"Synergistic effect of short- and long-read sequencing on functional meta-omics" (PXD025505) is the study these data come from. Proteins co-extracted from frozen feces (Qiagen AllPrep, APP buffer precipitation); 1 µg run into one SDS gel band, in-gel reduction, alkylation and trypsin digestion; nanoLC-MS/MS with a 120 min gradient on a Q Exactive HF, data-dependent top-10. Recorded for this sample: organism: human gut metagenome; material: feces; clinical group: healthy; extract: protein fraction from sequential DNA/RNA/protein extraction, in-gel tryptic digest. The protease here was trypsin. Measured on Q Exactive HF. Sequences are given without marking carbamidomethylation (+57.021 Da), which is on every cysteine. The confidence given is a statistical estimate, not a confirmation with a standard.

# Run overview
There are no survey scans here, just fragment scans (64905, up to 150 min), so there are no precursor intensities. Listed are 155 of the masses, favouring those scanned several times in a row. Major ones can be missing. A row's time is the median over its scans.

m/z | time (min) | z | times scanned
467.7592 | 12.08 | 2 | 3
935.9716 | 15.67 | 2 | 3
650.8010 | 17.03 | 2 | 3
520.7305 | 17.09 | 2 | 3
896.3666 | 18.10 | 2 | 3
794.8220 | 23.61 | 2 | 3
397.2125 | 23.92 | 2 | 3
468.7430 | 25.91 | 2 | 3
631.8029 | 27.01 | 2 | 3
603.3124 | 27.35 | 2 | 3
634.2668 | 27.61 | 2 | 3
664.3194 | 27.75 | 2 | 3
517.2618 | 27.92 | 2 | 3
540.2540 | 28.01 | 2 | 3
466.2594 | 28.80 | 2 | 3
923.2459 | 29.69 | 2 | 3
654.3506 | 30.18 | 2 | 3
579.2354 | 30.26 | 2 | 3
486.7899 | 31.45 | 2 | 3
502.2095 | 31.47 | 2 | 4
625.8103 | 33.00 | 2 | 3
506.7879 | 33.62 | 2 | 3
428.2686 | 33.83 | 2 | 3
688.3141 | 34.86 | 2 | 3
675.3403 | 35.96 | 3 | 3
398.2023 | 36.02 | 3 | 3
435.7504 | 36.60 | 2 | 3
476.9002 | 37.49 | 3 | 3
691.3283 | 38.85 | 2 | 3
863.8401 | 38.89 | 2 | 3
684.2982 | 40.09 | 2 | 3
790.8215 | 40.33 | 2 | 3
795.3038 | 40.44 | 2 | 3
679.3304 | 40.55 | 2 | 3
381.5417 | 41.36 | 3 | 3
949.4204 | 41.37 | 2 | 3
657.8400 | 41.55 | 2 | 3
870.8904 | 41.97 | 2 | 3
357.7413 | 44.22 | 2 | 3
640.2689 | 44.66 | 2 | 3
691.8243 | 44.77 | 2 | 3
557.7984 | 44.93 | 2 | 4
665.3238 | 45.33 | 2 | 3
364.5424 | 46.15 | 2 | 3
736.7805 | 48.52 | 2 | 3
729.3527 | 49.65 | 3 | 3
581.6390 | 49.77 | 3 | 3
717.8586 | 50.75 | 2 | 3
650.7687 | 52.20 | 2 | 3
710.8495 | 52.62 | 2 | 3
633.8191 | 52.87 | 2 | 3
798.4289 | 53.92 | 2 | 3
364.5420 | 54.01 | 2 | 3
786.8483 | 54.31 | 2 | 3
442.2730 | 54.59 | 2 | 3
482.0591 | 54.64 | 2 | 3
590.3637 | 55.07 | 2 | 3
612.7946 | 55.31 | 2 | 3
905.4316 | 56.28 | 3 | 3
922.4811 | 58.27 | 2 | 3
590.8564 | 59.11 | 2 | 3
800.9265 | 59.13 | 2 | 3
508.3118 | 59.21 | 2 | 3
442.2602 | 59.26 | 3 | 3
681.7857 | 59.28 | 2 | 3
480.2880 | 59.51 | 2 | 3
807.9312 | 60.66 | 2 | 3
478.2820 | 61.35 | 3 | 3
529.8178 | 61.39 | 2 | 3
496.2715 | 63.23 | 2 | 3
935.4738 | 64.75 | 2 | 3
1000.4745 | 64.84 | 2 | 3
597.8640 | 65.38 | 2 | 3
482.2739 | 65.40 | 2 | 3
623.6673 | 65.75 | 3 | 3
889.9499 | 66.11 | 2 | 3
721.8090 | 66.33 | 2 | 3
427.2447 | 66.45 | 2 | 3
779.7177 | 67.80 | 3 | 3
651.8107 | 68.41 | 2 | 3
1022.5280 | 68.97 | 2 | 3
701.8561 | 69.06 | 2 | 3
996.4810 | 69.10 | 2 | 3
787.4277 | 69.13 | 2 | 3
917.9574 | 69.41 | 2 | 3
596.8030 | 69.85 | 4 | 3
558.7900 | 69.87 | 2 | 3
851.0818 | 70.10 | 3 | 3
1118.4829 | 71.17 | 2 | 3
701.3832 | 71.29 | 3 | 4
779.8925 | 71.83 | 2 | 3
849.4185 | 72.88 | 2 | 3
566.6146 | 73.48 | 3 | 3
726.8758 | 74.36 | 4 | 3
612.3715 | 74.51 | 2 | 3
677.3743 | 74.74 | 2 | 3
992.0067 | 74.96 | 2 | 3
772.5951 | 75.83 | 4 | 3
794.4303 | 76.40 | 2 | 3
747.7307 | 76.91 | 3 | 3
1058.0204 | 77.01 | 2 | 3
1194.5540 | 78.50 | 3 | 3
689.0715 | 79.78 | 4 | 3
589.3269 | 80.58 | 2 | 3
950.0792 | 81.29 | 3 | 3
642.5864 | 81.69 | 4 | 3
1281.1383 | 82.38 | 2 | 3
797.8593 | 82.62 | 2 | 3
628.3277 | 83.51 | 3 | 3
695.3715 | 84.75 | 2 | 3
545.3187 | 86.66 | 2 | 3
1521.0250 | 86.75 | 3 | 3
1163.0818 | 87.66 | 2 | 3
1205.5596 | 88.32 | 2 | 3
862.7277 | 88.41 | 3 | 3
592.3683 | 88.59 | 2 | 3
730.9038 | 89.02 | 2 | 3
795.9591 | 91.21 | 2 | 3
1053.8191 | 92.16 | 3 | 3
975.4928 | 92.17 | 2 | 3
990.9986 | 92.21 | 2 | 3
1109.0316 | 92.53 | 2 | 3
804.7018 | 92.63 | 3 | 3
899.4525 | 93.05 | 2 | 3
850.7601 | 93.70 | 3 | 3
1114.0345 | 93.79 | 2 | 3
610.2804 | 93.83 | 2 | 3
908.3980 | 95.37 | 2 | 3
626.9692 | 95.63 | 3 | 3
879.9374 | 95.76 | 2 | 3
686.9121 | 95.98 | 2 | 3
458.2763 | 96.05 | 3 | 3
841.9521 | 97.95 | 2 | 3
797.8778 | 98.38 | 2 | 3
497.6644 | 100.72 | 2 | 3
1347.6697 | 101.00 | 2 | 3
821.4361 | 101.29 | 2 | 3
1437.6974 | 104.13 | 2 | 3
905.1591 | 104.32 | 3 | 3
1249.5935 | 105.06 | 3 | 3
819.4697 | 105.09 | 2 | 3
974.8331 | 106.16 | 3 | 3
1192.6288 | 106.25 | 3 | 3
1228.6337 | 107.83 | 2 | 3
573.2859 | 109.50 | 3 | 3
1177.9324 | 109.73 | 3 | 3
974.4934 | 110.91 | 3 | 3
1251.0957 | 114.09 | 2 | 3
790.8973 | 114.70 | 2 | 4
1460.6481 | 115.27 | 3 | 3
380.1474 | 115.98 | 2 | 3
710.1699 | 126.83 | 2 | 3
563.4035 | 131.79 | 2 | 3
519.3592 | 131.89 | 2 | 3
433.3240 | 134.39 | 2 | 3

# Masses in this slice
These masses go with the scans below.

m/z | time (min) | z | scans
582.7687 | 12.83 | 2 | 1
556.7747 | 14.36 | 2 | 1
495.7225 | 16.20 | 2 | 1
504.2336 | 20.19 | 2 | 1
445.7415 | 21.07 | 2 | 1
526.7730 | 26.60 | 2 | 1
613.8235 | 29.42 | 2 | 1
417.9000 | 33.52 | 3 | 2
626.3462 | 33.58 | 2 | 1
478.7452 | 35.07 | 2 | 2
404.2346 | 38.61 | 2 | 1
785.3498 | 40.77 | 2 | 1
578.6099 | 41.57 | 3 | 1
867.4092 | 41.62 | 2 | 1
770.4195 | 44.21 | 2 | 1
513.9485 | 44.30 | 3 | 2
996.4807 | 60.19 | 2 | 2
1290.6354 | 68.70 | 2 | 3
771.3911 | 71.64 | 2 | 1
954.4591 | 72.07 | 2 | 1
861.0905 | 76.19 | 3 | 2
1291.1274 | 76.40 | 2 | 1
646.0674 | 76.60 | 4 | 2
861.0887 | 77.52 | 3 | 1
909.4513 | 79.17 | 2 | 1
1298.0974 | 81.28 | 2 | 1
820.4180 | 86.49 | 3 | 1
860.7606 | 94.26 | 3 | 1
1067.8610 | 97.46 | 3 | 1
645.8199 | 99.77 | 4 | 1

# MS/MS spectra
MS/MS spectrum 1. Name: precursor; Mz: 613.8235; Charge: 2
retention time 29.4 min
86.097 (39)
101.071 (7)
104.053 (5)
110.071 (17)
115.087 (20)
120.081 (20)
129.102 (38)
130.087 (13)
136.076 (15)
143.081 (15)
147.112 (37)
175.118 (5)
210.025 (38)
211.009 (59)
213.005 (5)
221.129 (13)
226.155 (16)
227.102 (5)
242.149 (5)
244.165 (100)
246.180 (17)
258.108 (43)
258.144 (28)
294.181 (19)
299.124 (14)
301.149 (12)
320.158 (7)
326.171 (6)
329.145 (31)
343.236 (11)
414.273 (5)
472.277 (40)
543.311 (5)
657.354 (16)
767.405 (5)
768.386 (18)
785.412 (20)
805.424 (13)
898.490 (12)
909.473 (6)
Best hit: AADAIQNAPEVK
P(correct): 99%
Ions assigned:
86.097	immonium L/I
101.071	immonium Q
115.087	a2+
129.102	y1-H2O+
130.087	y1-NH3+
143.081	b2+
147.112	y1+
227.102	PE internal
242.149	IQ internal
246.180	y2+
258.108	b3+
301.149	a4+
326.171	PEV internal
329.145	b4+
472.277	y4+
543.311	y5+
657.354	y6+
767.405	y7-H2O+
768.386	y7-NH3+
785.412	y7+
898.490	y8+

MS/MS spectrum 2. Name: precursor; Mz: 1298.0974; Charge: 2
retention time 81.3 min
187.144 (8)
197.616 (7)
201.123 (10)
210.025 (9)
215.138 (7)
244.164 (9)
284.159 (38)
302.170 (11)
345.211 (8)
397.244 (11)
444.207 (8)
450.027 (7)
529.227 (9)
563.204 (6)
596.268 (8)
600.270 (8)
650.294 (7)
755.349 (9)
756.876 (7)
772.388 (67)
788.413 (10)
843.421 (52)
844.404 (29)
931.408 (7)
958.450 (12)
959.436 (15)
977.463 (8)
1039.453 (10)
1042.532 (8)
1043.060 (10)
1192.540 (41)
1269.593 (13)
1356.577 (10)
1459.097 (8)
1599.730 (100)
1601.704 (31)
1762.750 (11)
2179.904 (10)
Best hit: TVTIGGDSTYPFYSFDAPSENTPK picked at isotope +1
P(correct): 90%
Ions assigned:
187.144	TI-CO internal
201.123	b2+
215.138	TI internal
244.164	y2+
284.159	b3-H2O+
302.170	b3+
345.211	y3+
397.244	b4-H2O+
529.227	PSENT internal
755.349	y7-NH3+
772.388	y7+
843.421	y8+
958.450	y9+
977.463	b10-H2O+
1192.540	y11+
1599.730	y14+
2179.904	y20+

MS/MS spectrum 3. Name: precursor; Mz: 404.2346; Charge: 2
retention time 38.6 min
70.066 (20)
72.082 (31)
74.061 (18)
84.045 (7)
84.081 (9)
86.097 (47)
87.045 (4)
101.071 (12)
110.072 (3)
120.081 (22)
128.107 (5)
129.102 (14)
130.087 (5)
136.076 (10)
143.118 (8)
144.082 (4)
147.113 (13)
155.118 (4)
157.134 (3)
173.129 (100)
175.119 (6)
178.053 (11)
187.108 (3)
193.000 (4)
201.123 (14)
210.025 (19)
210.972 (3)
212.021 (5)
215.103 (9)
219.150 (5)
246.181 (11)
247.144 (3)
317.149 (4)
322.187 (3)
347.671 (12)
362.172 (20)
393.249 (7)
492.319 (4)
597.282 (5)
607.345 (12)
Best hit: TVDVFVK
P(correct): 85%
Competing matches: SIVDFVK - 15%
Ions assigned for the first candidate:
72.082	immonium V
74.061	a1+
84.081	immonium K-NH3
120.081	immonium F
129.102	y1-H2O+
130.087	y1-NH3+
147.113	y1+
173.129	a2+
187.108	VD-CO internal
201.123	b2+
215.103	VD internal
219.150	VF-CO internal
246.181	y2+
247.144	VF internal
362.172	DVF internal
393.249	y3+
492.319	y4+
607.345	y5+

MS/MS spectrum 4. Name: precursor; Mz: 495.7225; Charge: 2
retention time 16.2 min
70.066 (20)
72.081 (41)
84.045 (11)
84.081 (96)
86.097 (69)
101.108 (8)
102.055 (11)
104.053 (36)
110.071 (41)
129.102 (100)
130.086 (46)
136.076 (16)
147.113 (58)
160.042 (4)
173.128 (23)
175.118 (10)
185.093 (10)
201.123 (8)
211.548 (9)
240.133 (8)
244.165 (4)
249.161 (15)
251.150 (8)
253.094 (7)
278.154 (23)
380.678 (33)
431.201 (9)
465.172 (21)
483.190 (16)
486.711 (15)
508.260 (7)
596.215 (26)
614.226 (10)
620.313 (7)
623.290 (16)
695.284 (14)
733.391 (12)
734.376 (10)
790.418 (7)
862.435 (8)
Best hit: ETHDMVMK
P(correct): 99%
Ions assigned:
72.081	immonium V
84.045	immonium E-H2O
84.081	immonium K-NH3
101.108	immonium K
102.055	a1+
104.053	immonium M
110.071	immonium H
129.102	y1-H2O+
130.086	y1-NH3+
147.113	y1+
253.094	HD internal
278.154	y2+
380.678	y6++
431.201	y7++
465.172	b4-H2O+
483.190	b4+
486.711	parent-H2O++
508.260	y4+
596.215	b5-H2O+
614.226	b5+
623.290	y5+
695.284	b6-H2O+

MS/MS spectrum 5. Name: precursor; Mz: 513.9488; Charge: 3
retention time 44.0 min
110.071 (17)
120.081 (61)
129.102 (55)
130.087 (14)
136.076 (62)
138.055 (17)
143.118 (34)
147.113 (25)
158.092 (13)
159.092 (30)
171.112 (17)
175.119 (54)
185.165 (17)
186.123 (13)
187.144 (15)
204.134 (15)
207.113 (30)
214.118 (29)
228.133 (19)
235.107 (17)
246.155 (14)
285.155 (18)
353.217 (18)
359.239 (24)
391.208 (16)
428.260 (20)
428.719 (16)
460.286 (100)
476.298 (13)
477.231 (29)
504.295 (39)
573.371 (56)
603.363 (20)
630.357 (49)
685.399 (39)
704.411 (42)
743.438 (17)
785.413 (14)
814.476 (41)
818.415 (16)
Best hit: EKEHLAQMLTIAR
P(correct): 99%
Ions assigned:
110.071	immonium H
158.092	y1-NH3+
175.119	y1+
246.155	y2+
359.239	y3+
460.286	y4+
573.371	y5+
704.411	y6+
818.415	b7-H2O+

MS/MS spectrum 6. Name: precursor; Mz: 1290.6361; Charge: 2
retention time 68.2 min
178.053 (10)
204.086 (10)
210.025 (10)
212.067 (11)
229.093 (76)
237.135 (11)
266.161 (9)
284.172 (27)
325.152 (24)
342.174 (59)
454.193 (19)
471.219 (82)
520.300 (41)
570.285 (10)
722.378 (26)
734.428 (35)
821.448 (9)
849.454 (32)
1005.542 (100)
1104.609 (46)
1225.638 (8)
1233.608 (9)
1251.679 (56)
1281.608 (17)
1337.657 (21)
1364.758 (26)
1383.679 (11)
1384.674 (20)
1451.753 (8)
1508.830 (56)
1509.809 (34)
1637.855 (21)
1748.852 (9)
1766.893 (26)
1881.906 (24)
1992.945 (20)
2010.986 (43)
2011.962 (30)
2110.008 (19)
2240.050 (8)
Best hit: NNLEVEDEEGSLFVGVDTIHVHK
P(correct): 99%
Ions assigned:
212.067	b2-NH3+
229.093	b2+
237.135	HV internal
266.161	y2-H2O+
284.172	y2+
325.152	b3-NH3+
342.174	b3+
454.193	b4-NH3+
471.219	b4+
520.300	y4+
570.285	b5+
734.428	y6+
849.454	y7+
1005.542	y9+
1104.609	y10+
1233.608	y22++
1251.679	y11+
1281.608	parent-H2O++
1364.758	y12+
1508.830	y14+
1637.855	y15+
1766.893	y16+
1881.906	y17+
1992.945	y18-H2O+
2010.986	y18+

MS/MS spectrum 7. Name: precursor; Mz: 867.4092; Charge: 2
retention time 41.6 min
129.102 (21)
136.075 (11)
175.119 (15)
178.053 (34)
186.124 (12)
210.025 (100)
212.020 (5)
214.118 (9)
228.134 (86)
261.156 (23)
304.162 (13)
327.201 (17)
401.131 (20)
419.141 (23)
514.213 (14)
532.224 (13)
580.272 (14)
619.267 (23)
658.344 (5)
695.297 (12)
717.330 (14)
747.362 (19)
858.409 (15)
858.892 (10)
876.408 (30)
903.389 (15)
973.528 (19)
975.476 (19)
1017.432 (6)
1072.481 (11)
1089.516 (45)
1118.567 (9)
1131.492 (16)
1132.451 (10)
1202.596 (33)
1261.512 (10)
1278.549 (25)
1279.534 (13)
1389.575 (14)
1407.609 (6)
Best hit: SDDTLLNVEKGEEER
P(correct): 90%
Ions assigned:
175.119	y1+
304.162	y2+
327.201	LNV internal
401.131	b4-H2O+
419.141	b4+
514.213	b5-H2O+
532.224	b5+
619.267	y5+
658.344	y11++
747.362	y6+
858.409	b8+
858.892	parent-NH3++
876.408	y7+
975.476	y8+
1072.481	y9-NH3+
1089.516	y9+
1202.596	y10+

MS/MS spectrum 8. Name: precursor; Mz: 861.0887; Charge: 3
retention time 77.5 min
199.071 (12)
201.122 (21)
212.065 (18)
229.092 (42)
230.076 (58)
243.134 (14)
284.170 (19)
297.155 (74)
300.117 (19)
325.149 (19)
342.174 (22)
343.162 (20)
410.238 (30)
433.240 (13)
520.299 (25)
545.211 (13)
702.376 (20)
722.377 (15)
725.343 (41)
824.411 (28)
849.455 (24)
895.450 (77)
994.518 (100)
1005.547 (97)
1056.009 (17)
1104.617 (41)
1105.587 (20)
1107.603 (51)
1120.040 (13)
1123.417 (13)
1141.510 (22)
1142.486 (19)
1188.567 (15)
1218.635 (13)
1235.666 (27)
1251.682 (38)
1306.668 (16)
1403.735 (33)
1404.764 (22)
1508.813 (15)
Best hit: NNLEVEDEEGSLFVGVDTIHVHK picked at isotope +1
P(correct): 75%
Competing matches: NN[+0.9840]LEVEDEEGSLFVGVDTIHVHK - 5%
Ions assigned for the first candidate:
212.065	b2-NH3+
229.092	b2+
284.170	y2+
325.149	b3-NH3+
342.174	b3+
520.299	y4+
849.455	y7+
1005.547	y9+
1104.617	y10+
1120.040	y20++
1251.682	y11+
1508.813	y14+

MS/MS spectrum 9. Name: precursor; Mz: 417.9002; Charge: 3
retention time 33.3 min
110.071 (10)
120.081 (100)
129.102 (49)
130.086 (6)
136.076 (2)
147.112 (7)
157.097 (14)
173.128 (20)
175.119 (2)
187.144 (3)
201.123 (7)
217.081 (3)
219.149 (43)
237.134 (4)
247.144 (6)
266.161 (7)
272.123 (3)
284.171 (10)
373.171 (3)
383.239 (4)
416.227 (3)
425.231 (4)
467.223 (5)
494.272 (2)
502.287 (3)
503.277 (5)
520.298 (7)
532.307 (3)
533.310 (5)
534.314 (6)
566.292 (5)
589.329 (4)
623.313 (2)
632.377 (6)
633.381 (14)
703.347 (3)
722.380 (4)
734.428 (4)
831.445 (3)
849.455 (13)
Against scan 6, this peptide measures about 1328.58 Da lighter. Recurring here: scan 6's y2+, y4+, y6+ and y7+.
Best hit: FVGVDTIHVHK
P(correct): 99%
Ions assigned:
110.071	immonium H
120.081	immonium F
129.102	y1-H2O+
130.086	y1-NH3+
147.112	y1+
157.097	VG internal
217.081	DT internal
219.149	a2+
237.134	HV internal
247.144	b2+
266.161	y2-H2O+
272.123	GVD internal
284.171	y2+
373.171	GVDT internal
383.239	y3+
416.227	y7-H2O++
425.231	y7++
467.223	DTIH internal
494.272	y9-H2O++
502.287	y4-H2O+
503.277	y9++
520.298	y4+
633.381	y5+
734.428	y6+
831.445	y7-H2O+
849.455	y7+

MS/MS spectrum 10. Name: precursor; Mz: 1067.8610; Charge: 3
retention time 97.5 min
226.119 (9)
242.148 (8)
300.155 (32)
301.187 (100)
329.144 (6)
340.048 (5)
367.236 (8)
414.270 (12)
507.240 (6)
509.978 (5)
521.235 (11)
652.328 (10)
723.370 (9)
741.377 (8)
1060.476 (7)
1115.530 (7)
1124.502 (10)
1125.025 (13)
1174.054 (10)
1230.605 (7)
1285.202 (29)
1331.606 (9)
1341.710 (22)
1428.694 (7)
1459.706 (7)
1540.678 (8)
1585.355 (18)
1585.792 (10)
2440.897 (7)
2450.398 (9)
Best hit: EGIIQEALVETIGCSGMTHSAAM[+15.9949]AAEILPGK picked at isotope +1
P(correct): 35%
Competing matches: EGIIQEALVETIGCSGM[+15.9949]THSAAMAAEILPGK picked at isotope +1 - 25%
Ions assigned for the first candidate:
242.148	IQ internal
300.155	b3+
301.187	y3+
329.144	QEA internal
414.270	y4+
652.328	b6-H2O+
723.370	b7-H2O+
741.377	b7+
1174.054	y23++
1230.605	y24++

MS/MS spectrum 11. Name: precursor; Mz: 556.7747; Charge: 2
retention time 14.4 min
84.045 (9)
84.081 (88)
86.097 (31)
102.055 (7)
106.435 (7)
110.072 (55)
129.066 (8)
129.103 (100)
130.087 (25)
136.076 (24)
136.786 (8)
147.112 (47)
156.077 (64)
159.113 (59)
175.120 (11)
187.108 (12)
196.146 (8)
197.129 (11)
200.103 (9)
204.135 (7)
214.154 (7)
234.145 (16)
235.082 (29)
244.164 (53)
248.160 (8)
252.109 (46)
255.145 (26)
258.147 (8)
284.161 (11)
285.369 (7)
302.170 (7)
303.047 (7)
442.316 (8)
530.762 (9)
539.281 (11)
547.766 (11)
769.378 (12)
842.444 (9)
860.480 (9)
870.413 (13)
Best hit: no confident match

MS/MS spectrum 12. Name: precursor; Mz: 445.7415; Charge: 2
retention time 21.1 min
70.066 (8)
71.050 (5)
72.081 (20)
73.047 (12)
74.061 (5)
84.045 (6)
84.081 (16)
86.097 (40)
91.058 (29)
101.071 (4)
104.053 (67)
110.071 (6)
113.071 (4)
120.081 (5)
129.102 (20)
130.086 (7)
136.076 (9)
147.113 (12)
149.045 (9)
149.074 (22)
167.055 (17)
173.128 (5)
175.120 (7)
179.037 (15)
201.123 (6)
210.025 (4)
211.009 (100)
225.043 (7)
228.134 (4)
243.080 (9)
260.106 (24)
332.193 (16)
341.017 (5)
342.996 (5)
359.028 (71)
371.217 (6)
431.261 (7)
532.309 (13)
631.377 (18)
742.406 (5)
Best hit: MQVTVGQK
P(correct): 99%
Ions assigned:
72.081	immonium V
74.061	immonium T
84.045	immonium Q-NH3
84.081	immonium K-NH3
101.071	immonium Q
104.053	immonium M
129.102	y1-H2O+
130.086	y1-NH3+
147.113	y1+
243.080	b2-NH3+
260.106	b2+
332.193	y3+
371.217	y7-H2O++
431.261	y4+
532.309	y5+
631.377	y6+
742.406	y7-NH3+

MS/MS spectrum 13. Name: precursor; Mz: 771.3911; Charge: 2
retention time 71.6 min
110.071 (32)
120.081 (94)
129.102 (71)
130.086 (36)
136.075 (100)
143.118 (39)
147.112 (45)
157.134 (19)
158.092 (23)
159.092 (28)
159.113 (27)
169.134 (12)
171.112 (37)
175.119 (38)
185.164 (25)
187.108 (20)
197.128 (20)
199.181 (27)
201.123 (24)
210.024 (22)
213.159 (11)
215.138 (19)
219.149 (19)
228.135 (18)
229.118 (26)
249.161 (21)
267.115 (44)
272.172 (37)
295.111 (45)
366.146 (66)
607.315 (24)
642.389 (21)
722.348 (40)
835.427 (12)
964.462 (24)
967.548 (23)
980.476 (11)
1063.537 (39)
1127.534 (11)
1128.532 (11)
Best hit: MYAIVEIN[+0.9840]GQQFK
P(correct): 99%
Ions assigned:
120.081	immonium F
129.102	y1-H2O+
130.086	y1-NH3+
136.075	immonium Y
147.112	y1+
185.164	IV-CO internal
201.123	VE-CO internal
213.159	IV internal
229.118	VE internal
267.115	a2+
295.111	b2+
366.146	b3+
607.315	y5+
722.348	y6+
835.427	y7+
964.462	y8+
1063.537	y9+

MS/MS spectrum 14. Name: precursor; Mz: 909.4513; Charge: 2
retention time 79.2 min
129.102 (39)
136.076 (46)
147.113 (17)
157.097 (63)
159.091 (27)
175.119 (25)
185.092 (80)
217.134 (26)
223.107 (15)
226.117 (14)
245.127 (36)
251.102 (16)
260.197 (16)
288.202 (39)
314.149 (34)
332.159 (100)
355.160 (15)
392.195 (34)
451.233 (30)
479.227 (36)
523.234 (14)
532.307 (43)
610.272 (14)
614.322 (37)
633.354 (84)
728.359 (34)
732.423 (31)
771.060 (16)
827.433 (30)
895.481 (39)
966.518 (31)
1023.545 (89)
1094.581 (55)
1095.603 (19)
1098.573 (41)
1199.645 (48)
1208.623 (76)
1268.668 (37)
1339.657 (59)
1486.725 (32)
Best hit: SPFFMNAGAYVTGSQLK
P(correct): 99%
Ions assigned:
129.102	y1-H2O+
136.076	immonium Y
147.113	y1+
157.097	a2+
185.092	b2+
217.134	PF-CO internal
245.127	PF internal
260.197	y2+
314.149	b3-H2O+
332.159	b3+
392.195	PFF internal
451.233	a4+
479.227	b4+
523.234	PFFM internal
532.307	y5+
610.272	b5+
633.354	y6+
732.423	y7+
895.481	y8+
966.518	y9+
1023.545	y10+
1094.581	y11+
1208.623	y12+
1339.657	y13+
1486.725	y14+

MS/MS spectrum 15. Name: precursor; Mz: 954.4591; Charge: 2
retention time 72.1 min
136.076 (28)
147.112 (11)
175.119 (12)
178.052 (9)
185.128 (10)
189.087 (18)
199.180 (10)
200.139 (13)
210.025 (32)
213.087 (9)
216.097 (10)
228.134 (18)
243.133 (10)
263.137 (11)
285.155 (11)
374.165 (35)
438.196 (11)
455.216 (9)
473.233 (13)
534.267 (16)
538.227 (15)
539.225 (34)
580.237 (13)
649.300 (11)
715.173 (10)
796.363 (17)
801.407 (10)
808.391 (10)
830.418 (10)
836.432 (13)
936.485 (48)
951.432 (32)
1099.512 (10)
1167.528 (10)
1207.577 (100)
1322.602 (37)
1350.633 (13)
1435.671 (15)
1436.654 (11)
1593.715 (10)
Best hit: STGQVIDPNSIFDCQVK
P(correct): 99%
Ions assigned:
147.112	y1+
189.087	b2+
285.155	GQV internal
374.165	b4+
473.233	b5+
534.267	y4+
649.300	y5+
796.363	y6+
1207.577	y10+
1322.602	y11+
1435.671	y12+

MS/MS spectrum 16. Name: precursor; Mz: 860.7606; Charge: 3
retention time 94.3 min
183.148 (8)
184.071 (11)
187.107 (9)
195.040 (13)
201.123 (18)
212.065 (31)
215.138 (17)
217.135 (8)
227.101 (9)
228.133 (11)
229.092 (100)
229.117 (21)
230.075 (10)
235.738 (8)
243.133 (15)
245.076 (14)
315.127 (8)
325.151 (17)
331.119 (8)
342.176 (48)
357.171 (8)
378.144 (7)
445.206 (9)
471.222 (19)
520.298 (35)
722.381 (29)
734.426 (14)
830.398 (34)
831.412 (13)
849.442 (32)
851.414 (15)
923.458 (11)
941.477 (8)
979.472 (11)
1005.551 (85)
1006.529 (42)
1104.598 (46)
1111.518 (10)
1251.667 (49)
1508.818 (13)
Same neutral mass as scan 6, in a different charge state, but 26 min later. Shared peaks include that scan's b4+, y4+, y6+, y7+, y9+, y10+, y11+ and y14+.
Best hit: NNLEVEDEEGSLFVGVDTIHVHK
P(correct): 99%
Ions assigned:
201.123	SL internal
212.065	b2-NH3+
215.138	TI internal
228.133	NL internal
229.092	b2+
229.117	EV internal
243.133	LE internal
245.076	ED internal
325.151	b3-NH3+
342.176	b3+
471.222	b4+
520.298	y4+
734.426	y6+
849.442	y7+
941.477	y17++
1005.551	y9+
1104.598	y10+
1111.518	y20-NH3++
1251.667	y11+
1508.818	y14+

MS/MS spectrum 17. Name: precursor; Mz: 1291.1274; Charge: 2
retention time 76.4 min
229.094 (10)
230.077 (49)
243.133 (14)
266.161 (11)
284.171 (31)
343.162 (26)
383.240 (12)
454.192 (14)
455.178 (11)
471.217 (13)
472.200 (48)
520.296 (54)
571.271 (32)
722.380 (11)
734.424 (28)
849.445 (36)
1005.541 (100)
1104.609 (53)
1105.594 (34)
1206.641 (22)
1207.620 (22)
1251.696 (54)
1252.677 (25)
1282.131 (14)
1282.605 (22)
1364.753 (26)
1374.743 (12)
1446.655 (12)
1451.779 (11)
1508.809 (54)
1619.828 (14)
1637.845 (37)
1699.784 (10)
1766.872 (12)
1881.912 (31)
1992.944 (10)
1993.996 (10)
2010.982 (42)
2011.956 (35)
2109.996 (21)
Relative to scan 16, the neutral mass is about 0.98 Da heavier. Recurring here: that scan's y4+, y6+, y7+, y9+, y10+ and y14+. Moved by the same mass: scan 16's b2+ to 230.077, b3+ to 343.162, b4+ to 472.200.
Best hit: NN[+0.9840]LEVEDEEGSLFVGVDTIHVHK
P(correct): 60%
Competing matches: N[+0.9840]NLEVEDEEGSLFVGVDTIHVHK - 40%
Ions assigned for the first candidate:
230.077	b2+
243.133	LE internal
266.161	y2-H2O+
284.171	y2+
343.162	b3+
383.240	y3+
454.192	b4-H2O+
455.178	b4-NH3+
472.200	b4+
520.296	y4+
571.271	b5+
734.424	y6+
849.445	y7+
1005.541	y9+
1104.609	y10+
1251.696	y11+
1282.131	parent-H2O++
1282.605	parent-NH3++
1364.753	y12+
1451.779	y13+
1508.809	y14+
1619.828	y15-H2O+
1637.845	y15+
1766.872	y16+
1881.912	y17+
1992.944	y18-H2O+
2010.982	y18+
2109.996	y19+

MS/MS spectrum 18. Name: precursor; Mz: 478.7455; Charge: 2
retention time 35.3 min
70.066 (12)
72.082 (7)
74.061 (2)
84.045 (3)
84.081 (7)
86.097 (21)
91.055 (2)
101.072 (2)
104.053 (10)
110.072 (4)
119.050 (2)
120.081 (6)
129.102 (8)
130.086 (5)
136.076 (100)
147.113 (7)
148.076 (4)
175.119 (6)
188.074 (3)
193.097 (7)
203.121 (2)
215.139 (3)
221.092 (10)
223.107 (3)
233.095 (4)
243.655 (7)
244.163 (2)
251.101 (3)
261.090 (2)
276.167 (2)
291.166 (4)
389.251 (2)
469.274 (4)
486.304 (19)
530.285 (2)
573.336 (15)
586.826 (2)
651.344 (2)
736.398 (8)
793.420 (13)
Best hit: YGYSPITR
P(correct): 99%
Ions assigned:
70.066	immonium P
74.061	immonium T
86.097	immonium L/I
136.076	immonium Y
175.119	y1+
193.097	a2+
215.139	IT internal
221.092	b2+
223.107	YS-CO internal
243.655	y4++
251.101	YS internal
276.167	y2+
389.251	y3+
469.274	y4-NH3+
486.304	y4+
573.336	y5+
736.398	y6+
793.420	y7+

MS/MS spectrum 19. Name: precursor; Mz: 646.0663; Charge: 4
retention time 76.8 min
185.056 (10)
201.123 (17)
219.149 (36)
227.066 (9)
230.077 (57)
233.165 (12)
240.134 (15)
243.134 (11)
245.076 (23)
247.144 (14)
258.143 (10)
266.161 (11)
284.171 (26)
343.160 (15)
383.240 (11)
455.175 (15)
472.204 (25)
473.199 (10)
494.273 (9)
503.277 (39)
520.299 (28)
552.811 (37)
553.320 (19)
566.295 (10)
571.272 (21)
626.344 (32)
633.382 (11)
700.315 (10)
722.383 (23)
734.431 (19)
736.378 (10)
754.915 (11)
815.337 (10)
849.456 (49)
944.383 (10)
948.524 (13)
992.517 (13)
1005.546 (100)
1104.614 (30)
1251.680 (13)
Against scan 16, the neutral mass is about 0.98 Da heavier. Shared peaks include scan 16's y4+, y6+, y7+, y9+, y10+ and y11+. Shifted by that mass: that scan's b3+ to 343.160, b4+ to 472.204.
Best hit: N[+0.9840]NLEVEDEEGSLFVGVDTIHVHK
P(correct): 55%
Competing matches: NN[+0.9840]LEVEDEEGSLFVGVDTIHVHK - 45%
Ions assigned for the first candidate:
201.123	SL internal
219.149	FV-CO internal
227.066	ED-H2O internal
230.077	b2+
240.134	GSL-H2O internal
243.134	LE internal
245.076	ED internal
247.144	FV internal
258.143	GSL internal
266.161	y2-H2O+
284.171	y2+
343.160	b3+
383.240	y3+
455.175	b4-NH3+
472.204	b4+
494.273	y9-H2O++
503.277	y9++
520.299	y4+
552.811	y10++
571.272	b5+
626.344	y11++
633.382	y5+
700.315	b6+
734.431	y6+
754.915	y14++
815.337	b7+
849.456	y7+
944.383	b8+
948.524	y8+
1005.546	y9+
1104.614	y10+
1251.680	y11+

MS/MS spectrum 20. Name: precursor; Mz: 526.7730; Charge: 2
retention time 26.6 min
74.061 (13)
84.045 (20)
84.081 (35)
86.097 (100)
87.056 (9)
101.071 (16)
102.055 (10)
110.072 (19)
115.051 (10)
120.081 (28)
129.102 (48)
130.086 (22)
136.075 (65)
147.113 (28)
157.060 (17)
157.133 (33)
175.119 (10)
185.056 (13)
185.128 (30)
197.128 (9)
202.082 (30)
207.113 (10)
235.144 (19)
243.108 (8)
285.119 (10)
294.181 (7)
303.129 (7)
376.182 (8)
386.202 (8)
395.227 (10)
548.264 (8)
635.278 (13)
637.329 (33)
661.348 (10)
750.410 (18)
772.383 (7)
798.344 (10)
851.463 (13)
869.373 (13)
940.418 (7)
Best hit: SNTLNQTFK
P(correct): 99%
Ions assigned:
74.061	immonium T
84.045	immonium Q-NH3
84.081	immonium K-NH3
86.097	immonium L/I
87.056	immonium N
101.071	immonium Q
120.081	immonium F
129.102	y1-H2O+
130.086	y1-NH3+
147.113	y1+
185.056	b2-NH3+
202.082	b2+
243.108	NQ internal
285.119	b3-H2O+
294.181	y2+
303.129	b3+
395.227	y3+
637.329	y5+
750.410	y6+
851.463	y7+
Likely also present: LAAYCVNDK [z=2] - b2+ 185.128, y3+ 376.182, y5+ 635.278, y6+ 798.344, y8+ 940.418

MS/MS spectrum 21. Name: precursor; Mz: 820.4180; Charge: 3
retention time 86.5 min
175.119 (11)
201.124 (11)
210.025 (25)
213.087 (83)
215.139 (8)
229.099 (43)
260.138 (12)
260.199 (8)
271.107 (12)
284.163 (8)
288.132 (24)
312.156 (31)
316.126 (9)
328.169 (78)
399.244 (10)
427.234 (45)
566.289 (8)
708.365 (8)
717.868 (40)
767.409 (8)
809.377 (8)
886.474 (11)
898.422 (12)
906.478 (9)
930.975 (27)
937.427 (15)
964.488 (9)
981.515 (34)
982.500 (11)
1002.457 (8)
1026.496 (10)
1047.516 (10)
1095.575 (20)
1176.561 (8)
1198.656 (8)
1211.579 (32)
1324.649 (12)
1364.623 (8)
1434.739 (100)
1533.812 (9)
Best hit: WTPDVPMVVPEINPQHMEVIK
P(correct): 90%
Ions assigned:
260.138	a2+
260.199	y2+
288.132	b2+
312.156	PDV internal
328.169	VPM internal
427.234	VPMV internal
717.868	y12++
767.409	y13++
809.377	b7-H2O+
930.975	y16++
964.488	y8-NH3+
981.515	y8+
1095.575	y9+
1434.739	y12+
1533.812	y13+

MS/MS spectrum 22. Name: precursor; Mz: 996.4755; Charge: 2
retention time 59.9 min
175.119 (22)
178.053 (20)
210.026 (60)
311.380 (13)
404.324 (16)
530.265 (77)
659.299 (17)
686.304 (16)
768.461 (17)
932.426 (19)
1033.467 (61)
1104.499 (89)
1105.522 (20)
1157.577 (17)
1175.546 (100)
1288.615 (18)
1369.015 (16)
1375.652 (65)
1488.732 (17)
Best hit: TESGELSLAATCIEPNSGR
P(correct): 99%
Ions assigned:
175.119	y1+
530.265	y5+
659.299	y6+
686.304	b7-H2O+
932.426	y8+
1033.467	y9+
1104.499	y10+
1175.546	y11+
1288.615	y12+
1375.652	y13+
1488.732	y14+

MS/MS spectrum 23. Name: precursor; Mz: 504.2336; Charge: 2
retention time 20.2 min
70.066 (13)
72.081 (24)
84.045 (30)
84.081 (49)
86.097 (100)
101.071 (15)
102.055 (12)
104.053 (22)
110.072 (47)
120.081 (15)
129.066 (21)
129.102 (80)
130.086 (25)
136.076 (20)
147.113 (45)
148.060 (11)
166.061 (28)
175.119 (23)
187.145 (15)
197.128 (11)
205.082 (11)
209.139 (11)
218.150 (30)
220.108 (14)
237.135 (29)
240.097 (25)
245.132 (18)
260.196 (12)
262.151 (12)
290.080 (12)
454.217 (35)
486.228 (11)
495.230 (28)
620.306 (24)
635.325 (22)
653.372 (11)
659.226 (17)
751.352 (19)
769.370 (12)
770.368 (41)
Best hit: QQMCEIAK
P(correct): 80%
Ions assigned:
84.045	immonium E-H2O
84.081	immonium K-NH3
86.097	immonium L/I
101.071	a1+
102.055	immonium E
104.053	immonium M
129.102	y1-H2O+
130.086	y1-NH3+
147.113	y1+
218.150	y2+
240.097	b2-NH3+
495.230	parent-H2O++
620.306	y5+
659.226	b5-H2O+
751.352	y6+

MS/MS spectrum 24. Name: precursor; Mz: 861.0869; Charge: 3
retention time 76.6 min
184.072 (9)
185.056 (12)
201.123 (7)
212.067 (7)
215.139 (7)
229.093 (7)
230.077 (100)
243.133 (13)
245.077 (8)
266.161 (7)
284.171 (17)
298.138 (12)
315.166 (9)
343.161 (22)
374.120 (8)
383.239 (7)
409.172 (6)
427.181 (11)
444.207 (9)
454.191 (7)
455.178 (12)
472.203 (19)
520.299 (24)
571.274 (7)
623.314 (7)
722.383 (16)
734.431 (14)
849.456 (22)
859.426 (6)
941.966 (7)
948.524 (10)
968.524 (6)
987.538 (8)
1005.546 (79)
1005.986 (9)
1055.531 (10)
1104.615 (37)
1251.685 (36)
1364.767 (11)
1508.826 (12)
Compared with scan 16, the neutral mass is about 0.98 Da heavier. Shared peaks include that scan's y4+, y6+, y7+, y9+, y10+, y11+ and y14+. Shifted by that mass: that scan's b2+ to 230.077, b3+ to 343.161, b4+ to 472.203.
Best hit: NN[+0.9840]LEVEDEEGSLFVGVDTIHVHK
P(correct): 70%
Competing matches: N[+0.9840]NLEVEDEEGSLFVGVDTIHVHK - 25%
Ions assigned for the first candidate:
201.123	SL internal
212.067	b2-H2O+
215.139	TI internal
230.077	b2+
243.133	LE internal
245.077	ED internal
266.161	y2-H2O+
284.171	y2+
315.166	a3+
343.161	b3+
374.120	EDE internal
383.239	y3+
444.207	a4+
454.191	b4-H2O+
455.178	b4-NH3+
472.203	b4+
520.299	y4+
571.274	b5+
734.431	y6+
849.456	y7+
948.524	y8+
987.538	y9-H2O+
1005.546	y9+
1005.986	y18++
1055.531	y19++
1104.615	y10+
1251.685	y11+
1364.767	y12+
1508.826	y14+

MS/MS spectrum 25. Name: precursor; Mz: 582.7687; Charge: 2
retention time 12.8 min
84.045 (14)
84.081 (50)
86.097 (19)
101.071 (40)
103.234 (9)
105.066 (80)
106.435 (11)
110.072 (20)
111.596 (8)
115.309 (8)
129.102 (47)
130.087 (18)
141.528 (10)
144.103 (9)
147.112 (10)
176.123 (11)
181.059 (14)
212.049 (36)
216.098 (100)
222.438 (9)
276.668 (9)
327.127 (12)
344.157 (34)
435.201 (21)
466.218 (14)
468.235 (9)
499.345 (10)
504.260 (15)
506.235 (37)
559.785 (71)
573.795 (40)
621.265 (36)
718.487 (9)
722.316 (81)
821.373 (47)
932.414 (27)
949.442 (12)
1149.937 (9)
Best hit: SQQVTDACQK
P(correct): 99%
Ions assigned:
84.045	immonium Q-NH3
84.081	immonium K-NH3
101.071	immonium Q
129.102	y1-H2O+
130.087	y1-NH3+
147.112	y1+
216.098	b2+
327.127	b3-NH3+
344.157	b3+
435.201	y3+
466.218	y8-H2O++
506.235	y4+
621.265	y5+
722.316	y6+
821.373	y7+
932.414	y8-NH3+
949.442	y8+

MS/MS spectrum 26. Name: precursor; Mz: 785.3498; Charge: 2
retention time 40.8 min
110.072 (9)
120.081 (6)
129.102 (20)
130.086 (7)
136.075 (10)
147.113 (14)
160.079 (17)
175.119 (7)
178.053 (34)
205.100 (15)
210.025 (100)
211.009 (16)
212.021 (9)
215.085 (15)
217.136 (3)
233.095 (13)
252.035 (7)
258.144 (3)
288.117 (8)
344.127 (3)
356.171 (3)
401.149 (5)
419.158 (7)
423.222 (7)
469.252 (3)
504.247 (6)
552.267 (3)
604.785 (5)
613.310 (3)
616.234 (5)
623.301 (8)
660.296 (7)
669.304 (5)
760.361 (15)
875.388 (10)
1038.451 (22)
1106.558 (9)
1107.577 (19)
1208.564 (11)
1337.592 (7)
Best hit: MTEGIYDHAEFEK
P(correct): 99%
Ions assigned:
110.072	immonium H
120.081	immonium F
129.102	y1-H2O+
130.086	y1-NH3+
136.075	immonium Y
147.113	y1+
205.100	a2+
215.085	b2-H2O+
233.095	b2+
258.144	y2-H2O+
288.117	TEG internal
344.127	b3-H2O+
401.149	b4-H2O+
419.158	b4+
423.222	y3+
552.267	y4+
604.785	y10++
623.301	y5+
660.296	y11-H2O++
669.304	y11++
760.361	y6+
875.388	y7+
1038.451	y8+
1208.564	y10+
1337.592	y11+

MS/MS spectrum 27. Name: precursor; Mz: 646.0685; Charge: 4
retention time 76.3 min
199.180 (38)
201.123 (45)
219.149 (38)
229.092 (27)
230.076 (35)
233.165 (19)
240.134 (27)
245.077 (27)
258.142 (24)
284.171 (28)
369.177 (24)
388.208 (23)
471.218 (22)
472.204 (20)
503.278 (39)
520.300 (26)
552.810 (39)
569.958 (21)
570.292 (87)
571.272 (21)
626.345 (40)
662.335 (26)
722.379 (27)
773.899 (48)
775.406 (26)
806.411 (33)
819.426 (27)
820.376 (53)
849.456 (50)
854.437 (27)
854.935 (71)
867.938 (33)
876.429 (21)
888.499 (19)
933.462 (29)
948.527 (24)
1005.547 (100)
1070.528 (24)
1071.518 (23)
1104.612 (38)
Best hit: N[+0.9840]NLEVEDEEGSLFVGVDTIHVHK
P(correct): 45%
Competing matches: NN[+0.9840]LEVEDEEGSLFVGVDTIHVHK - 35%; NNLEVEDEEGSLFVGVDTIHVHK picked at isotope +1 - 15%
Ions assigned for the first candidate:
230.076	b2+
240.134	GSL-H2O internal
258.142	GSL internal
284.171	y2+
472.204	b4+
503.278	y9++
520.300	y4+
552.810	y10++
571.272	b5+
626.345	y11++
819.426	y15++
849.456	y7+
948.527	y8+
1005.547	y9+
1104.612	y10+

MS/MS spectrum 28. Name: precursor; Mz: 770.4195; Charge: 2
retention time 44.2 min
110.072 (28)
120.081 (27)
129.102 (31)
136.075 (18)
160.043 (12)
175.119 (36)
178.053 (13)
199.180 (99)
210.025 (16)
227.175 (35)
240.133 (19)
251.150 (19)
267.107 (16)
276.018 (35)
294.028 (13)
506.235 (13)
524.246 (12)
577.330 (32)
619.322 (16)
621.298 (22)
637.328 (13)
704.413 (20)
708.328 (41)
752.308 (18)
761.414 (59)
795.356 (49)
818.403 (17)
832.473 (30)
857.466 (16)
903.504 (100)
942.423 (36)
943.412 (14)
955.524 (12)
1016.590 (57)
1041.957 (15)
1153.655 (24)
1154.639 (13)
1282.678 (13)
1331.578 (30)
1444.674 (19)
Best hit: EKEHLAQMLTIAR
P(correct): 99%
Ions assigned:
110.072	immonium H
175.119	y1+
240.133	b2-H2O+
251.150	HL internal
267.107	EH internal
506.235	b4-H2O+
524.246	b4+
577.330	y10++
619.322	b5-H2O+
637.328	b5+
704.413	y6+
761.414	parent-H2O++
832.473	y7+
903.504	y8+
1016.590	y9+
1153.655	y10+
1282.678	y11+

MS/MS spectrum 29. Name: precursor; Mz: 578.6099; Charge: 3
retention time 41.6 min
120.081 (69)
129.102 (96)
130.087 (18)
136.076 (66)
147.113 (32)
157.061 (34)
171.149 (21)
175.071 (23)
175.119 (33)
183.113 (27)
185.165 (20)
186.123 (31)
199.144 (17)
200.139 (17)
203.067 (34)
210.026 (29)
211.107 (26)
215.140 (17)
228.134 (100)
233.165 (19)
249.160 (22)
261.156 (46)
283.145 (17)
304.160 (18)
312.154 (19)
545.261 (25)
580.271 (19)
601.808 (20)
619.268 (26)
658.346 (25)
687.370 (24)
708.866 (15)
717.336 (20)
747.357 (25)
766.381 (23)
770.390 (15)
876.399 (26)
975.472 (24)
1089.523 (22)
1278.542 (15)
The same neutral mass as scan 7, in a different charge state and at about the same time. The peaks in common include scan 7's y1+, y2+, y5+, y6+, y7+, y8+, y9+ and y11++.
Best hit: SDDTLLNVEKGEEER
P(correct): 99%
Ions assigned:
175.071	a2+
175.119	y1+
203.067	b2+
304.160	y2+
545.261	y9++
601.808	y10++
619.268	y5+
658.346	y11++
708.866	y12++
747.357	y6+
766.381	y13++
876.399	y7+
975.472	y8+
1089.523	y9+

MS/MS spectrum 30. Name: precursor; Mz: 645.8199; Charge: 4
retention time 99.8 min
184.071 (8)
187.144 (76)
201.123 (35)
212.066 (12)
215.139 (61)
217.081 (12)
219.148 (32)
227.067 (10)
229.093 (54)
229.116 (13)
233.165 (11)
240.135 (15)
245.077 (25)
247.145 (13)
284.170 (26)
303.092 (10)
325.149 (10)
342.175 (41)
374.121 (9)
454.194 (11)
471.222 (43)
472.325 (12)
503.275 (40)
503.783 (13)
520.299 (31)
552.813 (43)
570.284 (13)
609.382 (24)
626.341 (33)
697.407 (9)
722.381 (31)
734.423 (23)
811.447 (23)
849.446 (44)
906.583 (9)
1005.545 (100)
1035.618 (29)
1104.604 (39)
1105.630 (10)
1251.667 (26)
The same neutral mass as scan 6, in a different charge state, but 32 min later. Recurring here: that scan's b5+, y2+, y4+, y6+, y7+, y9+, y10+ and y11+.
Best hit: NNLEVEDEEGSLFVGVDTIHVHK
P(correct): 99%
Ions assigned:
187.144	TI-CO internal
201.123	SL internal
212.066	b2-NH3+
215.139	TI internal
217.081	DT internal
219.148	FV-CO internal
227.067	ED-H2O internal
229.093	b2+
229.116	EV internal
245.077	ED internal
247.145	FV internal
284.170	y2+
325.149	b3-NH3+
342.175	b3+
454.194	b4-NH3+
471.222	b4+
503.275	y9++
520.299	y4+
552.813	y10++
570.284	b5+
626.341	y11++
734.423	y6+
849.446	y7+
1005.545	y9+
1104.604	y10+
1251.667	y11+

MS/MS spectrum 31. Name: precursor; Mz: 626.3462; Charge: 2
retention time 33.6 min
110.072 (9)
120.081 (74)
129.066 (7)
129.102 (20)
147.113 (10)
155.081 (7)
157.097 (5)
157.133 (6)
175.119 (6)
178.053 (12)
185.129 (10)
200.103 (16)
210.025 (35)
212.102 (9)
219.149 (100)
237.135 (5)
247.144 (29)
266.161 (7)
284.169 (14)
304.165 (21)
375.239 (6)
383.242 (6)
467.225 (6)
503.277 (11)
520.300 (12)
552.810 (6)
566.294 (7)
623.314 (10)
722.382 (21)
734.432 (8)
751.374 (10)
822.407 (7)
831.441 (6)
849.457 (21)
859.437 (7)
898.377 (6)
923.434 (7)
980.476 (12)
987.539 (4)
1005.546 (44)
Same neutral mass as scan 9, at another charge and at about the same time. The peaks in common include scan 9's b2+, y1+, y2+, y3+, y4+, y6+, y7+ and y9++.
Best hit: FVGVDTIHVHK
P(correct): 99%
Ions assigned:
110.072	immonium H
120.081	immonium F
129.102	y1-H2O+
147.113	y1+
157.097	VG internal
219.149	a2+
237.135	HV internal
247.144	b2+
266.161	y2-H2O+
284.169	y2+
304.165	b3+
383.242	y3+
467.225	DTIH internal
503.277	y9++
520.300	y4+
552.810	y10++
734.432	y6+
831.441	y7-H2O+
849.457	y7+
987.539	y9-H2O+
1005.546	y9+

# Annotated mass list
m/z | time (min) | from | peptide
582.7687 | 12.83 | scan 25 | SQQVTDACQK
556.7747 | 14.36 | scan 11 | no label
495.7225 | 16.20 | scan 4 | ETHDMVMK
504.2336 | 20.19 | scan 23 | QQMCEIAK (uncertain)
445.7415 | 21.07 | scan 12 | MQVTVGQK
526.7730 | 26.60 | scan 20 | SNTLNQTFK
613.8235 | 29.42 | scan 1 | AADAIQNAPEVK
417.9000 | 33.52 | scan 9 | FVGVDTIHVHK
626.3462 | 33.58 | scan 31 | FVGVDTIHVHK
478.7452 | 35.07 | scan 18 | YGYSPITR
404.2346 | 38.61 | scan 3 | TVDVFVK
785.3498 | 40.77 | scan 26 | MTEGIYDHAEFEK
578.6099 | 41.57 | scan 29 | SDDTLLNVEKGEEER
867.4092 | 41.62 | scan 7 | SDDTLLNVEKGEEER
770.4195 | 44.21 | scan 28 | EKEHLAQMLTIAR
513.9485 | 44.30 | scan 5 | EKEHLAQMLTIAR
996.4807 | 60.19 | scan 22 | TESGELSLAATCIEPNSGR
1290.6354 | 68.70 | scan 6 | NNLEVEDEEGSLFVGVDTIHVHK
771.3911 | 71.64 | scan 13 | MYAIVEIN[+0.9840]GQQFK
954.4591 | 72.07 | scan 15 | STGQVIDPNSIFDCQVK
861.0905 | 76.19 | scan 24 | NN[+0.9840]LEVEDEEGSLFVGVDTIHVHK (site uncertain)
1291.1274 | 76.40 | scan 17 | NN[+0.9840]LEVEDEEGSLFVGVDTIHVHK (site uncertain)
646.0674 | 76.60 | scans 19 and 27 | N[+0.9840]NLEVEDEEGSLFVGVDTIHVHK (site uncertain)
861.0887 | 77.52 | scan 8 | NNLEVEDEEGSLFVGVDTIHVHK picked at isotope +1 (modification uncertain)
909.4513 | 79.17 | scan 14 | SPFFMNAGAYVTGSQLK
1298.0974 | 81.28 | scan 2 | TVTIGGDSTYPFYSFDAPSENTPK picked at isotope +1
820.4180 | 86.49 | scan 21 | WTPDVPMVVPEINPQHMEVIK
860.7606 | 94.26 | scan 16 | NNLEVEDEEGSLFVGVDTIHVHK
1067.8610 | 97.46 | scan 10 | EGIIQEALVETIGCSGMTHSAAM[+15.9949]AAEILPGK picked at isotope +1 (only a guess)
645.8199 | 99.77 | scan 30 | NNLEVEDEEGSLFVGVDTIHVHK